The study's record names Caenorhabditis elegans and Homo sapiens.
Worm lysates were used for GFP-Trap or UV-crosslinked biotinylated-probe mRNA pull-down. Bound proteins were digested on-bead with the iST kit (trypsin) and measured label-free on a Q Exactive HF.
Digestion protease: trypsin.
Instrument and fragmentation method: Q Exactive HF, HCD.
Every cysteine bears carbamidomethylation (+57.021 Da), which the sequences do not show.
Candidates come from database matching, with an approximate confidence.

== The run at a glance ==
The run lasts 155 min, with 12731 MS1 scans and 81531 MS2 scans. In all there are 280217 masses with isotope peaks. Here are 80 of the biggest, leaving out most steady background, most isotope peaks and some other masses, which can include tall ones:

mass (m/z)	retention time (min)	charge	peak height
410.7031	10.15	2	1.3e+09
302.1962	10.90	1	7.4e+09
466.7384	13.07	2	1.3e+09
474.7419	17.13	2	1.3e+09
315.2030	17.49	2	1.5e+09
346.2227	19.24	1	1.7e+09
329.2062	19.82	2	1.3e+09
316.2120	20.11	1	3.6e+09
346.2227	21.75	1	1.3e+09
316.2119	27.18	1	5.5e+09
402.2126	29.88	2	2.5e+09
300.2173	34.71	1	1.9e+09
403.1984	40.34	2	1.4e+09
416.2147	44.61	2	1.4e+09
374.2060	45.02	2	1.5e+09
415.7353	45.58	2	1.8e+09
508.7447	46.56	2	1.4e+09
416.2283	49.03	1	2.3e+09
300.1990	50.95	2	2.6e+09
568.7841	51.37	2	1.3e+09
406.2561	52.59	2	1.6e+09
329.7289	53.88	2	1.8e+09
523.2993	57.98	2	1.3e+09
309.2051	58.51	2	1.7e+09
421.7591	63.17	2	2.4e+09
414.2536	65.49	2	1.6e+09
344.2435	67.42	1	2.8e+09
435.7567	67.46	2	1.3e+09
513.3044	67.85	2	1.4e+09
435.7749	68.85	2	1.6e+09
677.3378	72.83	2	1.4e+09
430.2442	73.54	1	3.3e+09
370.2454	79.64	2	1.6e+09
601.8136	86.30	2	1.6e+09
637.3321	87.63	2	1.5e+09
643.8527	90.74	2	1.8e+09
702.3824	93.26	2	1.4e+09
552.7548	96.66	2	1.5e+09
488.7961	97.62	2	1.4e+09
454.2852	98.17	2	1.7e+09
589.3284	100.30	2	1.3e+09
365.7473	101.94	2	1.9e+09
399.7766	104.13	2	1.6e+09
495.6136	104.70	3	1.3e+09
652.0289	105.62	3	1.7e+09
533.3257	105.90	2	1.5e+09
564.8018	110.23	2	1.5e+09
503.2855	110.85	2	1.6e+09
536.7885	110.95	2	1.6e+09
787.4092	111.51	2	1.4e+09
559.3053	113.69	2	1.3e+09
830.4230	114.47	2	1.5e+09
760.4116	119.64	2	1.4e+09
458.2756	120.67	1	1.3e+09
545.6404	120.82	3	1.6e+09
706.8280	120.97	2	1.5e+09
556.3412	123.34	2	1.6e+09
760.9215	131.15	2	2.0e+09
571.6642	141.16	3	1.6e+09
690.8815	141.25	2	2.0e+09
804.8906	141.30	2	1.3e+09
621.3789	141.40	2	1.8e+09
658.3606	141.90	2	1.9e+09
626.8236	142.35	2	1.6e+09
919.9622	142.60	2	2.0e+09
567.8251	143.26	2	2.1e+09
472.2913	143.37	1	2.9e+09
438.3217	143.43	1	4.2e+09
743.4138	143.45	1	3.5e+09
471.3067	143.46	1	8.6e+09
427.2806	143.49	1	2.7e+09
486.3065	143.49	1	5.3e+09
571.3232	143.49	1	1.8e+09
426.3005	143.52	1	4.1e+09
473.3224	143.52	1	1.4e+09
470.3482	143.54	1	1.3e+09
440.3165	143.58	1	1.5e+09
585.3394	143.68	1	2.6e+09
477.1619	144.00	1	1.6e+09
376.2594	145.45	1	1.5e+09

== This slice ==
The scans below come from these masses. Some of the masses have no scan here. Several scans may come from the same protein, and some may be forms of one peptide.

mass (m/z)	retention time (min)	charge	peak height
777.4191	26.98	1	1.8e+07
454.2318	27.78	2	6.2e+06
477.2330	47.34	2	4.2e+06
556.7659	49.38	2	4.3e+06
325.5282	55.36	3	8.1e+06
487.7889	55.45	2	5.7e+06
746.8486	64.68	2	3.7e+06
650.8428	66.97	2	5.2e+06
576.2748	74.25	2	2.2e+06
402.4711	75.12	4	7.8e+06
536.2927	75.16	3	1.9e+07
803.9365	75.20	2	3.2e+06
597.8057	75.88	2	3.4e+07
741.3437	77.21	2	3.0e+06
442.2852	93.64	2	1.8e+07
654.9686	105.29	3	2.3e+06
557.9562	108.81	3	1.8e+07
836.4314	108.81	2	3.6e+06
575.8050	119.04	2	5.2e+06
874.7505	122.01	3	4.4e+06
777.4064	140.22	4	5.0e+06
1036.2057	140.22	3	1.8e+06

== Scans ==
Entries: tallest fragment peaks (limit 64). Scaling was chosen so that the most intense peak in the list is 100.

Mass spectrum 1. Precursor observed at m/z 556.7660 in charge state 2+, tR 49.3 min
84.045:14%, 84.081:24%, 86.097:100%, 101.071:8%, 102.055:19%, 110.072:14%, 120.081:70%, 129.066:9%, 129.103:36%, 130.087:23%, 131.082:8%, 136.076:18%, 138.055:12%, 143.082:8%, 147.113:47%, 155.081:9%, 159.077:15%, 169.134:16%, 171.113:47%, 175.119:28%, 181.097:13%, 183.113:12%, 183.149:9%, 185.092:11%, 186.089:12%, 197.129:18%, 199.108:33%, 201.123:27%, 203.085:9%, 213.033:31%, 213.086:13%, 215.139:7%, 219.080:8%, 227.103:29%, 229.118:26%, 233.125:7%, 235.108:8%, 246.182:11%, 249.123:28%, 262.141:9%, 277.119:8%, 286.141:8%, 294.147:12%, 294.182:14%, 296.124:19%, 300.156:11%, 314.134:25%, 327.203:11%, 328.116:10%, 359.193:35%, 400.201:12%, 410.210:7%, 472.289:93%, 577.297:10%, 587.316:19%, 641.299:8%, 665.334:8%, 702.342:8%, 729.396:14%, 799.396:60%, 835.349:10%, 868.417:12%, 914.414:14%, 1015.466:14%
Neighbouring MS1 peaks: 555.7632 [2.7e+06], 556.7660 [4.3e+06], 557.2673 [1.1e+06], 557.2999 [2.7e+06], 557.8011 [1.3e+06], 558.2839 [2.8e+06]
Peak assignments:
y_1: 175.119
y_4: 472.289
y_5: 587.316
y_6: 702.342
y_7: 799.396
y_7++: 400.201
y_8: 914.414
y_9: 1015.466
b_2: 199.108
b_3: 314.134
b_2-H2O: 181.097
b_3-H2O: 296.124
a_2: 171.113
a_3: 286.141
int DPD: 328.116
immonium L/I: 86.097
Call: PTDPDDPLSR - 99%
Protein: Pre-mRNA-splicing factor RBM22 (rbm-22, Q22412)

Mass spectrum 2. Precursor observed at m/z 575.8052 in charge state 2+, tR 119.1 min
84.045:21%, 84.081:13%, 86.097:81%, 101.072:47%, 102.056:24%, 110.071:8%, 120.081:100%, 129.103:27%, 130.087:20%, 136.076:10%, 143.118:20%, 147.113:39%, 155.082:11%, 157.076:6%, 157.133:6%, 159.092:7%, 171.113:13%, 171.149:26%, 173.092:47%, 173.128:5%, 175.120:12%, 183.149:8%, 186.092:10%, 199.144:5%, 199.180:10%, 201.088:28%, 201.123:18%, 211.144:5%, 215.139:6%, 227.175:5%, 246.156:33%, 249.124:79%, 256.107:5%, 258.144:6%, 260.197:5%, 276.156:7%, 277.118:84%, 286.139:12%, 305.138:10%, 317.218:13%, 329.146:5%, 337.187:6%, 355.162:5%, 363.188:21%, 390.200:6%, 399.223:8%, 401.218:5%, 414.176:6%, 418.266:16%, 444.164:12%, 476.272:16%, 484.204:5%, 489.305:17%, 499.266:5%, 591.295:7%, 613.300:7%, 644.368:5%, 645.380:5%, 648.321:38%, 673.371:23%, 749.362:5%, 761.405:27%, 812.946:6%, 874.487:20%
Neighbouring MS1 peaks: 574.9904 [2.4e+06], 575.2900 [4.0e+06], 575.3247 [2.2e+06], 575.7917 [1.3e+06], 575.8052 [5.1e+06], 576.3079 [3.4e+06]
Peak assignments:
y_1: 147.113
y_2: 276.156
y_3: 363.188
y_4: 476.272
y_5: 591.295
y_6: 648.321
y_7: 761.405
y_8: 874.487
b_2: 277.118
b_3: 390.200
y_1-H2O: 129.103
y_1-NH3: 130.087
y_2-H2O: 258.144
a_2: 249.124
int LG-CO: 143.118
int LG: 171.113
int LS-CO: 173.128
int IL-CO: 199.180
int LS: 201.123
int IL: 227.175
int LGD: 286.139
int ILGD: 399.223
immonium E-H2O: 84.045
immonium K-NH3: 84.081
immonium L/I: 86.097
immonium E: 102.056
immonium F: 120.081
Call: FEILGDLSEK - 99%
Protein: DUF148 domain-containing protein (CELE_F57H12.6, O45097)

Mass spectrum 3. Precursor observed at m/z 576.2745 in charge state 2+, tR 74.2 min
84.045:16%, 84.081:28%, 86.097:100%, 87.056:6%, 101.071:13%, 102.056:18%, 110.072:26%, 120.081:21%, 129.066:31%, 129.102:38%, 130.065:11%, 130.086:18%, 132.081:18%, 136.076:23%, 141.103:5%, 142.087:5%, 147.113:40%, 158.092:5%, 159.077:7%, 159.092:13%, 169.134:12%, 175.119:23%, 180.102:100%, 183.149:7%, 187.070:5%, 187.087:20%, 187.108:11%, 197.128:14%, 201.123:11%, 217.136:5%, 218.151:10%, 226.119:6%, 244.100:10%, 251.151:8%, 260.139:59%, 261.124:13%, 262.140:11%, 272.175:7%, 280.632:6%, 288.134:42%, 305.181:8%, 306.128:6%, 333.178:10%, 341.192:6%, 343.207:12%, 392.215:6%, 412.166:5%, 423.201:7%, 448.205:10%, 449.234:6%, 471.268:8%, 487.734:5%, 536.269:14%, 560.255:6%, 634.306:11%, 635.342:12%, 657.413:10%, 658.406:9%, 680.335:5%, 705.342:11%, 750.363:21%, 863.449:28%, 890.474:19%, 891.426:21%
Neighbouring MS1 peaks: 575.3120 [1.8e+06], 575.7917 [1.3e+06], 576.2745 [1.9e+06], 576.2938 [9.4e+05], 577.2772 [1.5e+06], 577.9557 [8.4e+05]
Peak assignments:
y_1: 147.113
y_2: 262.140
y_3: 333.178
y_4: 448.205
y_6: 634.306
y_7: 705.342
y_8: 891.426
b_2: 261.124
y_1-H2O: 129.102
y_1-NH3: 130.086
b_2-CH4SO: 197.128
immonium K-NH3: 84.081
immonium L/I: 86.097
immonium W: 159.092
Call: IM[Oxidation]WASVDADK - 99%
Protein: Thioredoxin domain-containing protein (erp-44.1, Q304D5)
Looks chimeric with: TWIDVSGSSAK (2+, m/z 575.79): y_2 218.151, b_2 288.134, y_3 305.181, y_4 392.215, y_5 449.234, y_6 536.269, y_7 635.342, y_8 750.363, y_9 863.449

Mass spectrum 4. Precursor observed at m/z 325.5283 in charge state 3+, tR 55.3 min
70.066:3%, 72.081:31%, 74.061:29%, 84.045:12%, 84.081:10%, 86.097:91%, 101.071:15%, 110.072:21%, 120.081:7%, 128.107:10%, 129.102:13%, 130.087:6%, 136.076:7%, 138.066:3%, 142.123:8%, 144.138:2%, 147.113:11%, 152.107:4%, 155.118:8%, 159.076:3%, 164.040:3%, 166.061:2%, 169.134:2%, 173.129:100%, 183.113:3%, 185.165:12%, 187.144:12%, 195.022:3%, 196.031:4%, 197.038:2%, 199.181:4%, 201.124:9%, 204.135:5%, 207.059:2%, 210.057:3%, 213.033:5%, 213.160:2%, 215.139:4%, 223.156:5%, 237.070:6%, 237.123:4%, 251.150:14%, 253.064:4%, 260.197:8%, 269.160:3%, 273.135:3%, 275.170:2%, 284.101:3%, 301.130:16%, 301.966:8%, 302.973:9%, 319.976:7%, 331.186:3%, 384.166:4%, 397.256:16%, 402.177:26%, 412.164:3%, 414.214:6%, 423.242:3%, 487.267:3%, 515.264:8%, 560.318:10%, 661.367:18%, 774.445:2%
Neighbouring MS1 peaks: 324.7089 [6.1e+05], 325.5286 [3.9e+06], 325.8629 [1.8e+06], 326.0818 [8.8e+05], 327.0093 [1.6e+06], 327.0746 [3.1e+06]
Peak assignments:
y_1: 147.113
y_1++: 74.061
y_2: 260.197
y_3: 397.256
y_4: 560.318
y_5: 661.367
y_5++: 331.186
y_6: 774.445
b_2: 201.124
y_1-H2O: 129.102
y_1-NH3: 130.087
b_2-H2O: 183.113
a_2: 173.129
int VL-CO: 185.165
int LT-CO: 187.144
int VL: 213.160
int LT: 215.139
int HL-CO: 223.156
int HL: 251.150
int YH-CO: 273.135
int YH: 301.130
int TYH-H2O: 384.166
int TYH: 402.177
int YHL: 414.214
int LTYH: 515.264
immonium V: 72.081
immonium K-NH3: 84.081
immonium L/I: 86.097
immonium H: 110.072
immonium Y: 136.076
Call: TVLTYHLK - 99%
Protein: Putative phospholipase B-like 2 (F09B12.3, O62146)

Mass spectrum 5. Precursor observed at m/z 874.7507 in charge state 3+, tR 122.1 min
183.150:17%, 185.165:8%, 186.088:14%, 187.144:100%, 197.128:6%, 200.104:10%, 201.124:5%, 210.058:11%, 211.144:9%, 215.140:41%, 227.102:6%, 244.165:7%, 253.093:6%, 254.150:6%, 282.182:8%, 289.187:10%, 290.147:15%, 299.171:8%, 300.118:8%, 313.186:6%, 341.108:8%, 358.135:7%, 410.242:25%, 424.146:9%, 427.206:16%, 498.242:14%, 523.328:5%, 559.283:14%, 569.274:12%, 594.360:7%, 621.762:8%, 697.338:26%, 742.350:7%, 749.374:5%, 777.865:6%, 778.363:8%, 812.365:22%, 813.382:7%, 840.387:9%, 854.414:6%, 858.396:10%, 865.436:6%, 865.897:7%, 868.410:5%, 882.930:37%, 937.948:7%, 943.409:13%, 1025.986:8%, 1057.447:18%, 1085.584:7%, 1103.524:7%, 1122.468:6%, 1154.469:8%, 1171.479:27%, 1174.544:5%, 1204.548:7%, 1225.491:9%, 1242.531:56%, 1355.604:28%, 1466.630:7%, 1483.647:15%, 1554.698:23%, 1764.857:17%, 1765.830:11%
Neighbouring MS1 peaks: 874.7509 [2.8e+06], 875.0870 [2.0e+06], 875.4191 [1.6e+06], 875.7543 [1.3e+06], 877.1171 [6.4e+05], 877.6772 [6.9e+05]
Peak assignments:
y_2: 290.147
y_3: 427.206
y_4: 498.242
y_5: 569.274
y_6: 697.338
y_7: 812.365
y_8: 943.409
y_9: 1057.447
y_10: 1171.479
y_11: 1242.531
y_11++: 621.762
y_12: 1355.604
y_13: 1483.647
y_13++: 742.350
y_14: 1554.698
y_14++: 777.865
y_16: 1764.857
y_16++: 882.930
y_19++: 1025.986
y_23++: 1204.548
b_2: 215.140
b_9: 858.396
y_10-NH3: 1154.469
y_11-NH3: 1225.491
y_13-NH3: 1466.630
y_17-H2O++: 937.948
b_2-H2O: 197.128
b_3-H2O: 254.150
b_9-H2O: 840.387
a_2: 187.144
a_3: 244.165
int PI-CO: 183.150
int GQ: 186.088
int AQ: 200.104
int PI: 211.144
int HD: 253.093
int PIA: 282.182
int LGQ: 299.171
int IAQ: 313.186
int GQGD: 358.135
int QPIA: 410.242
int PIAQI: 523.328
int PIAQIA: 594.360
y_14++ isotope: 778.363
Call: TLGQGDGTQPIAQIANNMDQAAHDR - 99%
Protein: Pre-mRNA-splicing factor RBM22 (rbm-22, Q22412)

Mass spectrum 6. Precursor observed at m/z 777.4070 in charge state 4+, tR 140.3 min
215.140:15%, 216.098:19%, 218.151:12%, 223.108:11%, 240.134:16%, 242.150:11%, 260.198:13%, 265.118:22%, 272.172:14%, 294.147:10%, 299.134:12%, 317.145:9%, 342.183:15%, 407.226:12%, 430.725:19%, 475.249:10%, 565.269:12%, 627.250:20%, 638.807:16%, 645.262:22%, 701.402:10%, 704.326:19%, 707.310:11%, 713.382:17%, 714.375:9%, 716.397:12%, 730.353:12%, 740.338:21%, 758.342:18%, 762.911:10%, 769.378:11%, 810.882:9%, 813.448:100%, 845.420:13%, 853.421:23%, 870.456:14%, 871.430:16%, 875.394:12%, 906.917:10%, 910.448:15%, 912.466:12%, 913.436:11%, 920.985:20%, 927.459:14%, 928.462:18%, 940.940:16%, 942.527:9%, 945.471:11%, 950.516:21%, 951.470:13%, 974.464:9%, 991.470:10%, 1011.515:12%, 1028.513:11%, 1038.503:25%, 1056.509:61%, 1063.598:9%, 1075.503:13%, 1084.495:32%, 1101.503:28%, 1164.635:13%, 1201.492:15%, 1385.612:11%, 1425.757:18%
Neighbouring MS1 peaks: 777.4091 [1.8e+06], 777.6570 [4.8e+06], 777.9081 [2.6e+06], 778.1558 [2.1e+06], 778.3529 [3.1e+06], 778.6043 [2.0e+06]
Peak assignments:
y_2: 218.151
y_4: 475.249
y_7: 716.397
y_8: 813.448
y_8++: 407.226
y_9: 950.516
y_10: 1063.598
y_11: 1164.635
y_13: 1425.757
y_13++: 713.382
y_14++: 762.911
y_16++: 870.456
y_17++: 920.985
b_6: 645.262
b_7: 758.342
b_8: 871.430
b_9: 928.462
b_10: 1056.509
y_17-NH3++: 912.466
b_6-H2O: 627.250
b_7-H2O: 740.338
b_8-H2O: 853.421
b_9-H2O: 910.448
b_10-H2O: 1038.503
a_7: 730.353
a_10: 1028.513
int IT: 215.140
int TN: 216.098
int GAI: 242.150
int TNT-H2O: 299.134
int TNT: 317.145
Call: ESAGYHILGQPITNTVNFTLHPGAIEQAK - 99%
Protein: tRNA (guanine(26)-N(2))-dimethyltransferase (trm-1, Q23270)

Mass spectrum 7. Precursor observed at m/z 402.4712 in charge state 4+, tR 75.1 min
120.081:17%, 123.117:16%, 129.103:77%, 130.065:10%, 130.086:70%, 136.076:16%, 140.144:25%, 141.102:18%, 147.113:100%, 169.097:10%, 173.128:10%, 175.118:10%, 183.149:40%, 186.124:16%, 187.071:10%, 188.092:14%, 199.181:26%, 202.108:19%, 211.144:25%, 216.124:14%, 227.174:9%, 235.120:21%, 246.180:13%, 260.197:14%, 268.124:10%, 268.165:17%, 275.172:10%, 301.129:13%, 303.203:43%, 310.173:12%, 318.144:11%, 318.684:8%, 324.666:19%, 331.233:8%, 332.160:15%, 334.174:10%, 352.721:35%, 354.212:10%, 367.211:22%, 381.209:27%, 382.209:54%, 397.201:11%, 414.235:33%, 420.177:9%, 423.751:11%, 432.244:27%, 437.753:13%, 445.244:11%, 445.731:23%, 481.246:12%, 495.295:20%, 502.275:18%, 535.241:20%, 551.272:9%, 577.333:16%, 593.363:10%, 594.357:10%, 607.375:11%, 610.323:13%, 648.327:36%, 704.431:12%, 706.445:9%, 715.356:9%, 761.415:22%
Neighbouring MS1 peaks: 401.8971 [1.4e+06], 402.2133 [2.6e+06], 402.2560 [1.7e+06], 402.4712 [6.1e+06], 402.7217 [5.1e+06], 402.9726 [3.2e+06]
Peak assignments:
y_1: 147.113
y_2: 246.180
y_3: 303.203
y_4: 432.244
b_2: 211.144
b_5: 648.327
b_5++: 324.666
b_6: 761.415
b_6++: 381.209
b_7++: 437.753
b_8++: 502.275
y_1-H2O: 129.103
y_1-NH3: 130.086
y_4-H2O: 414.235
y_7-H2O: 715.356
a_2: 183.149
int PHYH: 535.241
int HYHL: 551.272
immonium Y: 136.076
Call: IPHYHLIEATEGVK - 99%
Protein: Omega-3 fatty acid desaturase fat-1 (fat-1, Q9NEQ0)

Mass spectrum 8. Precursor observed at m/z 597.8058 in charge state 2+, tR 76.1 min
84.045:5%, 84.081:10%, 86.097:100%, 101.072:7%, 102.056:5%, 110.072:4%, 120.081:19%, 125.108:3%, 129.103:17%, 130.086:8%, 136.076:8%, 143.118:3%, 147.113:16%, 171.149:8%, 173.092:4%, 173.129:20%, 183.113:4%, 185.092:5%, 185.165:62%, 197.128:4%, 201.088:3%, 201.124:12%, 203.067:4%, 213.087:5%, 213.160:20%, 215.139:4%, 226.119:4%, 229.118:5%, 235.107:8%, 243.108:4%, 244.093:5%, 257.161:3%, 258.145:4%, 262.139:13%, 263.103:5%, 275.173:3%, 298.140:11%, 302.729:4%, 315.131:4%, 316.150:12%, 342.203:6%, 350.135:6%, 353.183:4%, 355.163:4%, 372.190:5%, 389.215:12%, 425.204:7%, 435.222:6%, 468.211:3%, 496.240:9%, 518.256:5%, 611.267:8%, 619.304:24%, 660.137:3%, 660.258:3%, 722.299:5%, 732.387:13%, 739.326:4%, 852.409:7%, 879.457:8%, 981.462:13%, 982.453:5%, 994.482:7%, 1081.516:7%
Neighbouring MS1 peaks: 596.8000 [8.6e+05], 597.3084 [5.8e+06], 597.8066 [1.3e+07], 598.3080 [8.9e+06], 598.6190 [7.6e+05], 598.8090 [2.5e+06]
Peak assignments:
y_1: 147.113
y_2: 275.173
y_3: 389.215
y_4: 518.256
y_5: 619.304
y_6: 732.387
y_7: 879.457
y_8: 994.482
y_9: 1081.516
b_2: 201.124
b_3: 316.150
y_1-H2O: 129.103
y_1-NH3: 130.086
y_2-H2O: 257.161
y_2-NH3: 258.145
y_3-NH3: 372.190
b_2-H2O: 183.113
b_3-H2O: 298.140
a_2: 173.129
int LT-H2O: 197.128
int SD: 203.067
int LT: 215.139
int DF-CO: 235.107
int NQ: 243.108
int EN: 244.093
int DF: 263.103
int SDF: 350.135
immonium E-H2O: 84.045
immonium K-NH3: 84.081
immonium L/I: 86.097
immonium Q: 101.072
immonium E: 102.056
immonium F: 120.081
Call: LSDFLTENQK - 99%
Protein: Putative phospholipase B-like 2 (F09B12.3, O62146)

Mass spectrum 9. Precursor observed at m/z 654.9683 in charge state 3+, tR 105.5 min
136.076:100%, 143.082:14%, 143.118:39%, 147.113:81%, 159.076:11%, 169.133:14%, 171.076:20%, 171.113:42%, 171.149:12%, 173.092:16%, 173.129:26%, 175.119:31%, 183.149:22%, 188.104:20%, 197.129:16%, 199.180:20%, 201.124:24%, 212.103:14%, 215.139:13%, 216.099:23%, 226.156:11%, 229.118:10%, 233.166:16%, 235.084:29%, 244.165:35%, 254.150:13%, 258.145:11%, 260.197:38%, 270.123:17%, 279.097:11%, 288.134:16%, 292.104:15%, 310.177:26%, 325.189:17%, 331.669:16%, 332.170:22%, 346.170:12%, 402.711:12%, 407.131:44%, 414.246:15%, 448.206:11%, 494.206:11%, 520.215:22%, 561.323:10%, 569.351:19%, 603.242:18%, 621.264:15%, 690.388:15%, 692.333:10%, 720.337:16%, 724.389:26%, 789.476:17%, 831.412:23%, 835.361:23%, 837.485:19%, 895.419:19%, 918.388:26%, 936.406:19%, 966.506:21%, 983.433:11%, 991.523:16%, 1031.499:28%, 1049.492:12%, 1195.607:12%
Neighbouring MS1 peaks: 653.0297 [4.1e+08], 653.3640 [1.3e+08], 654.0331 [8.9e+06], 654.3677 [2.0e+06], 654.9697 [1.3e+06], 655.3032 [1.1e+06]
Peak assignments:
y_1: 147.113
y_2: 310.177
y_8: 983.433
b_2: 216.099
a_2: 188.104
immonium Y: 136.076
Call: NTFIGYFHDENSVEYK - 90%
Protein: Thioredoxin domain-containing protein (erp-44.1, Q304D5)

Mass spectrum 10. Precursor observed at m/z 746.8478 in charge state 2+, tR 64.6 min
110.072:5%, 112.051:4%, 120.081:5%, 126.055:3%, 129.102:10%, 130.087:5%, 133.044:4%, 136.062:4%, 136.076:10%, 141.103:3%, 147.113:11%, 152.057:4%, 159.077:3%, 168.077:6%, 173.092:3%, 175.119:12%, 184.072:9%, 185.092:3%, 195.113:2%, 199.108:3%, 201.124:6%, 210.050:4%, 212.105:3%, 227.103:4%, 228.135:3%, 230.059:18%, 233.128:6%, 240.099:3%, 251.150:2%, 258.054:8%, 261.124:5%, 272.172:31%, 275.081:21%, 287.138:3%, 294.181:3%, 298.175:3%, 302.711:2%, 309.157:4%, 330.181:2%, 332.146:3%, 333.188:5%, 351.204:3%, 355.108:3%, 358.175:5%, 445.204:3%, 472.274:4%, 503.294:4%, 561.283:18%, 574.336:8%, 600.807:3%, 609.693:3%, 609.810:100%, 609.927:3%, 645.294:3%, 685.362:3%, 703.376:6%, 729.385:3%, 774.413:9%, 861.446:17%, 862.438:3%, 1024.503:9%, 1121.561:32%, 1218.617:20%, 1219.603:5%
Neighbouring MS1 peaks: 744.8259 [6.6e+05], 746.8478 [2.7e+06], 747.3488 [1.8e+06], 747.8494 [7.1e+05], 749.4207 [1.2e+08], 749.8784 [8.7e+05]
Peak assignments:
y_1: 175.119
y_3: 333.188
y_5: 503.294
y_6: 574.336
y_7: 703.376
y_8: 774.413
y_9: 861.446
y_10: 1024.503
y_11: 1121.561
y_11++: 561.283
y_12: 1218.617
y_12++: 609.810
b_2: 275.081
y_7-H2O: 685.362
y_12-H2O++: 600.807
b_2-NH3: 258.054
b_3-NH3: 355.108
a_1: 133.044
int SA: 159.077
int PP: 195.113
int IS: 201.124
int NP: 212.105
int PY-CO: 233.128
int PY: 261.124
int NPP: 309.157
int PPY: 358.175
immonium Y: 136.076
Call: CNPPYSAEAGISAR - 99%
Protein: Putative phospholipase B-like 2 (F09B12.3, O62146)

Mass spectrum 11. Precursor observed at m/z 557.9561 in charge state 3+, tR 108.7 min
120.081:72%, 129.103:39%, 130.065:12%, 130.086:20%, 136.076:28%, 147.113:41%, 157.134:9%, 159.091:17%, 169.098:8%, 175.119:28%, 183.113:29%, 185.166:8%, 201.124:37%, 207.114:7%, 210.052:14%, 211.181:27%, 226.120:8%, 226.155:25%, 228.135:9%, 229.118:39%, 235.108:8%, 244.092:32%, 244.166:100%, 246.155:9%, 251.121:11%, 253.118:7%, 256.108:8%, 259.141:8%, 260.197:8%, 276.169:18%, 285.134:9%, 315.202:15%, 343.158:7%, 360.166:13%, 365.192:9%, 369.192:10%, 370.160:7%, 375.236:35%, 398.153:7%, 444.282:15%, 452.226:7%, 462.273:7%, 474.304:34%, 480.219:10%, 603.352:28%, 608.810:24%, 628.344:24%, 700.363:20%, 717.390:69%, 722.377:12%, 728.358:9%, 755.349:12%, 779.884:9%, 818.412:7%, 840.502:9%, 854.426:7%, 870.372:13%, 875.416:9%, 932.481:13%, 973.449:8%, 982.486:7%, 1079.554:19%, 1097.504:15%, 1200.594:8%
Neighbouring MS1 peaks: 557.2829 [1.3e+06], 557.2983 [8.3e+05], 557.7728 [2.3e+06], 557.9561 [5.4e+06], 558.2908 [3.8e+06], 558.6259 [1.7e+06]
Peak assignments:
y_1: 147.113
y_2: 244.166
y_3: 315.202
y_4: 462.273
y_8: 932.481
y_9: 1079.554
y_10++: 608.810
y_13++: 722.377
y_14++: 779.884
b_2: 229.118
b_8: 854.426
y_1-H2O: 129.103
y_1-NH3: 130.086
y_2-H2O: 226.155
a_2: 201.124
int AGV: 228.135
int DAG: 244.092
int AGVH: 365.192
immonium F: 120.081
Call: LDAGVHFNEVQFAPK - 99%
Protein: Eukaryotic translation initiation factor 3 subunit B (eif-3.B, Q9XWI6)

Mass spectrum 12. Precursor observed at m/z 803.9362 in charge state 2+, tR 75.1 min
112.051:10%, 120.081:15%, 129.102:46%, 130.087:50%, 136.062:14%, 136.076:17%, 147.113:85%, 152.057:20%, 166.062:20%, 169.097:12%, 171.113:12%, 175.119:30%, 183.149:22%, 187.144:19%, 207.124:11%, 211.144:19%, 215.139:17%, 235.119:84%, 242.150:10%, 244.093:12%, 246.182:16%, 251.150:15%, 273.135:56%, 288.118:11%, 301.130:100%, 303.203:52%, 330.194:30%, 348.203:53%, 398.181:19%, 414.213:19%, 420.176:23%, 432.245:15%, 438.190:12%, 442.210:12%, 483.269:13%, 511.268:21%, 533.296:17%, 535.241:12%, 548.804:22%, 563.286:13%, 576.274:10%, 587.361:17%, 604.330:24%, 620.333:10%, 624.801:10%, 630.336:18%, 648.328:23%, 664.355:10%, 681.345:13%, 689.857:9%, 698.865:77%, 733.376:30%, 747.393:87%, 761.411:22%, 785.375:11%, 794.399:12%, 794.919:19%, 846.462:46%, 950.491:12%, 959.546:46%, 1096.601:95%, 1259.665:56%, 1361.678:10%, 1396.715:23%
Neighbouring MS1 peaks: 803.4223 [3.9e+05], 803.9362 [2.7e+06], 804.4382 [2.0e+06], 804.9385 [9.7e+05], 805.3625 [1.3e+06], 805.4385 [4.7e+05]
Same neutral mass as scan 7, in a different charge state and at about the same time. The peaks in common include scan 7's b_2, b_5, b_6, y_1, y_2, y_3 and y_4.
Peak assignments:
y_1: 147.113
y_2: 246.182
y_3: 303.203
y_4: 432.245
y_5: 533.296
y_6: 604.330
y_7: 733.376
y_8: 846.462
y_9: 959.546
y_10: 1096.601
y_10++: 548.804
y_11: 1259.665
y_11++: 630.336
y_12: 1396.715
y_12++: 698.865
y_13++: 747.393
b_2: 211.144
b_3: 348.203
b_4: 511.268
b_5: 648.328
b_6: 761.411
b_12: 1361.678
b_12++: 681.345
y_1-H2O: 129.102
y_1-NH3: 130.087
y_12-H2O++: 689.857
b_3-H2O: 330.194
a_2: 183.149
a_4: 483.269
a_5: 620.333
int PH-CO: 207.124
int PH: 235.119
int HL: 251.150
int HY-CO: 273.135
int TEG: 288.118
int HY: 301.130
int PHY: 398.181
int YHL: 414.213
int HYH: 438.190
int PHYH: 535.241
immonium Y: 136.076
Call: IPHYHLIEATEGVK - 99%
Protein: Omega-3 fatty acid desaturase fat-1 (fat-1, Q9NEQ0)

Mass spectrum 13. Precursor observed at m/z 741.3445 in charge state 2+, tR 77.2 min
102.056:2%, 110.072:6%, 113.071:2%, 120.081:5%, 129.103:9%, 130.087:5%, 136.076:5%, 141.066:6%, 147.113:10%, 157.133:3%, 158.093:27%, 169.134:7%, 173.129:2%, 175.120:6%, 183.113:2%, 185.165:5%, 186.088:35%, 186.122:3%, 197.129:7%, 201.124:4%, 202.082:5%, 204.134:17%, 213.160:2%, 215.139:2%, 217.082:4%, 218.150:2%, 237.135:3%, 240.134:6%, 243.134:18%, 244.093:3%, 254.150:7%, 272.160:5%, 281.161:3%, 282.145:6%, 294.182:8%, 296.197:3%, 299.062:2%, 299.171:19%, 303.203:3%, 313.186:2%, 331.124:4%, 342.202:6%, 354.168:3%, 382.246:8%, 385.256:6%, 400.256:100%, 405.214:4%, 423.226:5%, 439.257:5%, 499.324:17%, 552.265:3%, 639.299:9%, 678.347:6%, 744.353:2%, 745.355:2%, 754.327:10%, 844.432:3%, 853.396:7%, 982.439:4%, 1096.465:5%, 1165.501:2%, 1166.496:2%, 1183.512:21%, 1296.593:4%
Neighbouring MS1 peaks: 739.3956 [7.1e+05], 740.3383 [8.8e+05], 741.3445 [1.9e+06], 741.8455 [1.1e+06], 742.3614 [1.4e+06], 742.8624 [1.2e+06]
Peak assignments:
y_1: 147.113
y_2: 294.182
y_3: 423.226
y_4: 552.265
y_5: 639.299
y_6: 754.327
y_7: 853.396
y_8: 982.439
y_10: 1183.512
y_11: 1296.593
b_2: 186.088
b_3: 299.171
y_1-H2O: 129.103
y_1-NH3: 130.087
y_3-H2O: 405.214
y_10-H2O: 1165.501
y_10-NH3: 1166.496
b_3-H2O: 281.161
b_3-NH3: 282.145
a_2: 158.093
int AIS-H2O: 254.150
int AIS: 272.160
int SNE: 331.124
immonium E: 102.056
immonium F: 120.081
Call: NAISNEVDSEEFK - 99%
Protein: E3 SUMO-protein ligase NSE2 (CELE_ZK1248.11, Q23420)

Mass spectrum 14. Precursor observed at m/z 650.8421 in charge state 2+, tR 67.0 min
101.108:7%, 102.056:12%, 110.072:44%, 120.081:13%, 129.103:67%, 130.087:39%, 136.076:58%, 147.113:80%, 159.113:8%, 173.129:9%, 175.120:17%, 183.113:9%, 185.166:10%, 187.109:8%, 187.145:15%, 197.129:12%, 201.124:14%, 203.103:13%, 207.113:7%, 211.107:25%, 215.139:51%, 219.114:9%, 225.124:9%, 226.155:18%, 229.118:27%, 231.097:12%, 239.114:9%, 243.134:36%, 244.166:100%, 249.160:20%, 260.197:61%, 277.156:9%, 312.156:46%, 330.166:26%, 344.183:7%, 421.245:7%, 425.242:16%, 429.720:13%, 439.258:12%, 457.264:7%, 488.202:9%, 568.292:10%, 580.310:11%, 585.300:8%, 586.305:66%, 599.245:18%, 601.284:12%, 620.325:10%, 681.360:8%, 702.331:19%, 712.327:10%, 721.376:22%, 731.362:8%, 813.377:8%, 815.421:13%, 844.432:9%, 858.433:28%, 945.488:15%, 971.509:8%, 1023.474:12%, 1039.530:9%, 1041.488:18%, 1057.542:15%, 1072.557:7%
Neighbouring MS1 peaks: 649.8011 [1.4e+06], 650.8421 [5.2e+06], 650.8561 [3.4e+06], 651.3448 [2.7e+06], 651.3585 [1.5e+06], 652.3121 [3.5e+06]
Peak assignments:
y_1: 147.113
y_2: 260.197
y_6: 620.325
y_7: 721.376
y_8: 858.433
y_8++: 429.720
y_9: 971.509
y_10: 1072.557
b_2: 229.118
b_3: 330.166
b_5: 580.310
b_6: 681.360
b_10: 1041.488
y_1-H2O: 129.103
y_1-NH3: 130.087
b_2-H2O: 211.107
b_3-H2O: 312.156
b_4-H2O: 425.242
b_10-H2O: 1023.474
a_1: 102.056
a_2: 201.124
int TL-CO: 187.145
int TL-H2O: 197.129
int TT: 203.103
int TL: 215.139
int HT: 239.114
immonium K: 101.108
immonium H: 110.072
Call: [Acetyl]-SVTLHTTSGDIK - 99%
Protein: Peptidyl-prolyl cis-trans isomerase 10 (cyn-10, P52017)
Looks chimeric with: ELLTLEDKDPK (2+, m/z 650.86): b_2 243.134, y_2 244.166, b_4 457.264, y_6 731.362, y_8 945.488, b_9 1057.542

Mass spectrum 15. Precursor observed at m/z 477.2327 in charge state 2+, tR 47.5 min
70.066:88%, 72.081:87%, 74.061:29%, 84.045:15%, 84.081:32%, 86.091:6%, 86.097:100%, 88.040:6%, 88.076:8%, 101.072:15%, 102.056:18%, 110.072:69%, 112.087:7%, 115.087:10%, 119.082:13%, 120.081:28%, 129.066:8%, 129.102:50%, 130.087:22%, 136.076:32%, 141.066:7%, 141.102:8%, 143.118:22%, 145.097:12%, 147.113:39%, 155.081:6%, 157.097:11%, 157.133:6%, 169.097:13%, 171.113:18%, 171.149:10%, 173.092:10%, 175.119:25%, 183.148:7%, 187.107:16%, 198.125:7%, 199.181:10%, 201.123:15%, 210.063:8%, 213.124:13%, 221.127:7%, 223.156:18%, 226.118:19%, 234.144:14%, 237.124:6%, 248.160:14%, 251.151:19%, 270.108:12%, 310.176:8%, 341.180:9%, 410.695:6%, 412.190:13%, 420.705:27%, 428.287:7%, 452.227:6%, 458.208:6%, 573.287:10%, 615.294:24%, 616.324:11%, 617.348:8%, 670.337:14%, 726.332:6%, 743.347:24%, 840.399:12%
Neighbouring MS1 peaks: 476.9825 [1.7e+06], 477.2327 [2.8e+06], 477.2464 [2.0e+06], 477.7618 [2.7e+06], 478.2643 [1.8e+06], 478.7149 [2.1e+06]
Peak assignments: no ion series assigned
Call: no confident match

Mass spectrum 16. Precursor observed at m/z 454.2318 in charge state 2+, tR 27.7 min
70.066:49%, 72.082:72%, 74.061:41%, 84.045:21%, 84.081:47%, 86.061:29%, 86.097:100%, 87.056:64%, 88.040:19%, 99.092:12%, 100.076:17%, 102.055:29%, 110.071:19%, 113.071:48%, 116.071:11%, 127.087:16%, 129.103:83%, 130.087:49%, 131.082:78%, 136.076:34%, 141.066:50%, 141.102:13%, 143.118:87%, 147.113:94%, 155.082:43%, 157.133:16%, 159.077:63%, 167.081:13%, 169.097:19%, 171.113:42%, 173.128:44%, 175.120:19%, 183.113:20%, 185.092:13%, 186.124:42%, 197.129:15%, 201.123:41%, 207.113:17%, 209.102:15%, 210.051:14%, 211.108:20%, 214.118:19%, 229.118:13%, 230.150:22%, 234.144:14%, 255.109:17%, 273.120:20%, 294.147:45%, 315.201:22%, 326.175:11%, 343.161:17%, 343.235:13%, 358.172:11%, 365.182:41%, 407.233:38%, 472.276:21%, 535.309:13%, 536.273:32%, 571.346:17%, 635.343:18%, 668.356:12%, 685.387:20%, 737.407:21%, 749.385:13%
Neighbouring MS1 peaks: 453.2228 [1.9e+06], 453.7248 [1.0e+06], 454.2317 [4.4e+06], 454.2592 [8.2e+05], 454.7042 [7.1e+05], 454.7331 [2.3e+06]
Peak assignments:
y_1: 147.113
y_2: 294.147
y_3: 407.233
y_4: 536.273
y_5: 635.343
y_6: 749.385
b_2: 159.077
b_3: 273.120
y_1-H2O: 129.103
y_1-NH3: 130.087
y_2-CH4SO: 230.150
y_3-CH4SO: 343.235
y_4-CH4SO: 472.276
y_5-CH4SO: 571.346
y_6-CH4SO: 685.387
b_2-H2O: 141.066
b_3-H2O: 255.109
a_2: 131.082
int NVE: 343.161
immonium V: 72.082
immonium T: 74.061
immonium E-H2O: 84.045
immonium K-NH3: 84.081
immonium L/I: 86.097
immonium N: 87.056
immonium E: 102.055
Call: GTNVELM[Oxidation]K - 99%
Protein: Putative phospholipase B-like 2 (F09B12.3, O62146)

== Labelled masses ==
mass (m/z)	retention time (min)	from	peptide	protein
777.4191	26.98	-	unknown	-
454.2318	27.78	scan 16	GTNVELM[Oxidation]K	F09B12.3
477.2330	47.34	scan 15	unknown	-
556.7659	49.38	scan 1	PTDPDDPLSR	rbm-22
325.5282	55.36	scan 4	TVLTYHLK	F09B12.3
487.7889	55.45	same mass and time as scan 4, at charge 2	TVLTYHLK	F09B12.3
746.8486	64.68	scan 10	CNPPYSAEAGISAR	F09B12.3
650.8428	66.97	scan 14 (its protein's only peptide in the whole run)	[Acetyl]-SVTLHTTSGDIK	cyn-10 (rests on one peptide)
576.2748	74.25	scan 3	IM[Oxidation]WASVDADK	erp-44.1
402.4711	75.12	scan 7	IPHYHLIEATEGVK	fat-1
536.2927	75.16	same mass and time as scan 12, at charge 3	IPHYHLIEATEGVK	fat-1
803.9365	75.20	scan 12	IPHYHLIEATEGVK	fat-1
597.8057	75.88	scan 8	LSDFLTENQK	F09B12.3
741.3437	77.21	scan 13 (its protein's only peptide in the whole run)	NAISNEVDSEEFK	E3 SUMO-protein ligase NSE2 (Q23420) (rests on one peptide)
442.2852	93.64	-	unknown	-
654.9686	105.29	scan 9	NTFIGYFHDENSVEYK	erp-44.1
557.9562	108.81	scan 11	LDAGVHFNEVQFAPK	eif-3.B
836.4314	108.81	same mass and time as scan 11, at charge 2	LDAGVHFNEVQFAPK	eif-3.B
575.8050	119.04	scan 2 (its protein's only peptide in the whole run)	FEILGDLSEK	DUF148 domain-containing protein (O45097) (rests on one peptide)
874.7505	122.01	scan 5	TLGQGDGTQPIAQIANNMDQAAHDR	rbm-22
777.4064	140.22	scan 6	ESAGYHILGQPITNTVNFTLHPGAIEQAK	trm-1
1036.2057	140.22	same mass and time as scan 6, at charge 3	ESAGYHILGQPITNTVNFTLHPGAIEQAK	trm-1

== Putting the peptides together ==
- Scans 1 and 5: 2 peptides of Pre-mRNA-splicing factor RBM22 (rbm-22, Q22412). These scans cover residues 125-149 and 189-198 of its 408 residues.
- Scans 3 and 9: 2 peptides of Thioredoxin domain-containing protein (erp-44.1, Q304D5). These scans cover residues 89-98 and 166-181 of its 411 residues.
- Scans 4, 8, 10 and 16: 4 peptides of Putative phospholipase B-like 2 (F09B12.3, O62146). These scans cover residues 125-132, 149-158, 482-495 and 522-529 of its 582 residues.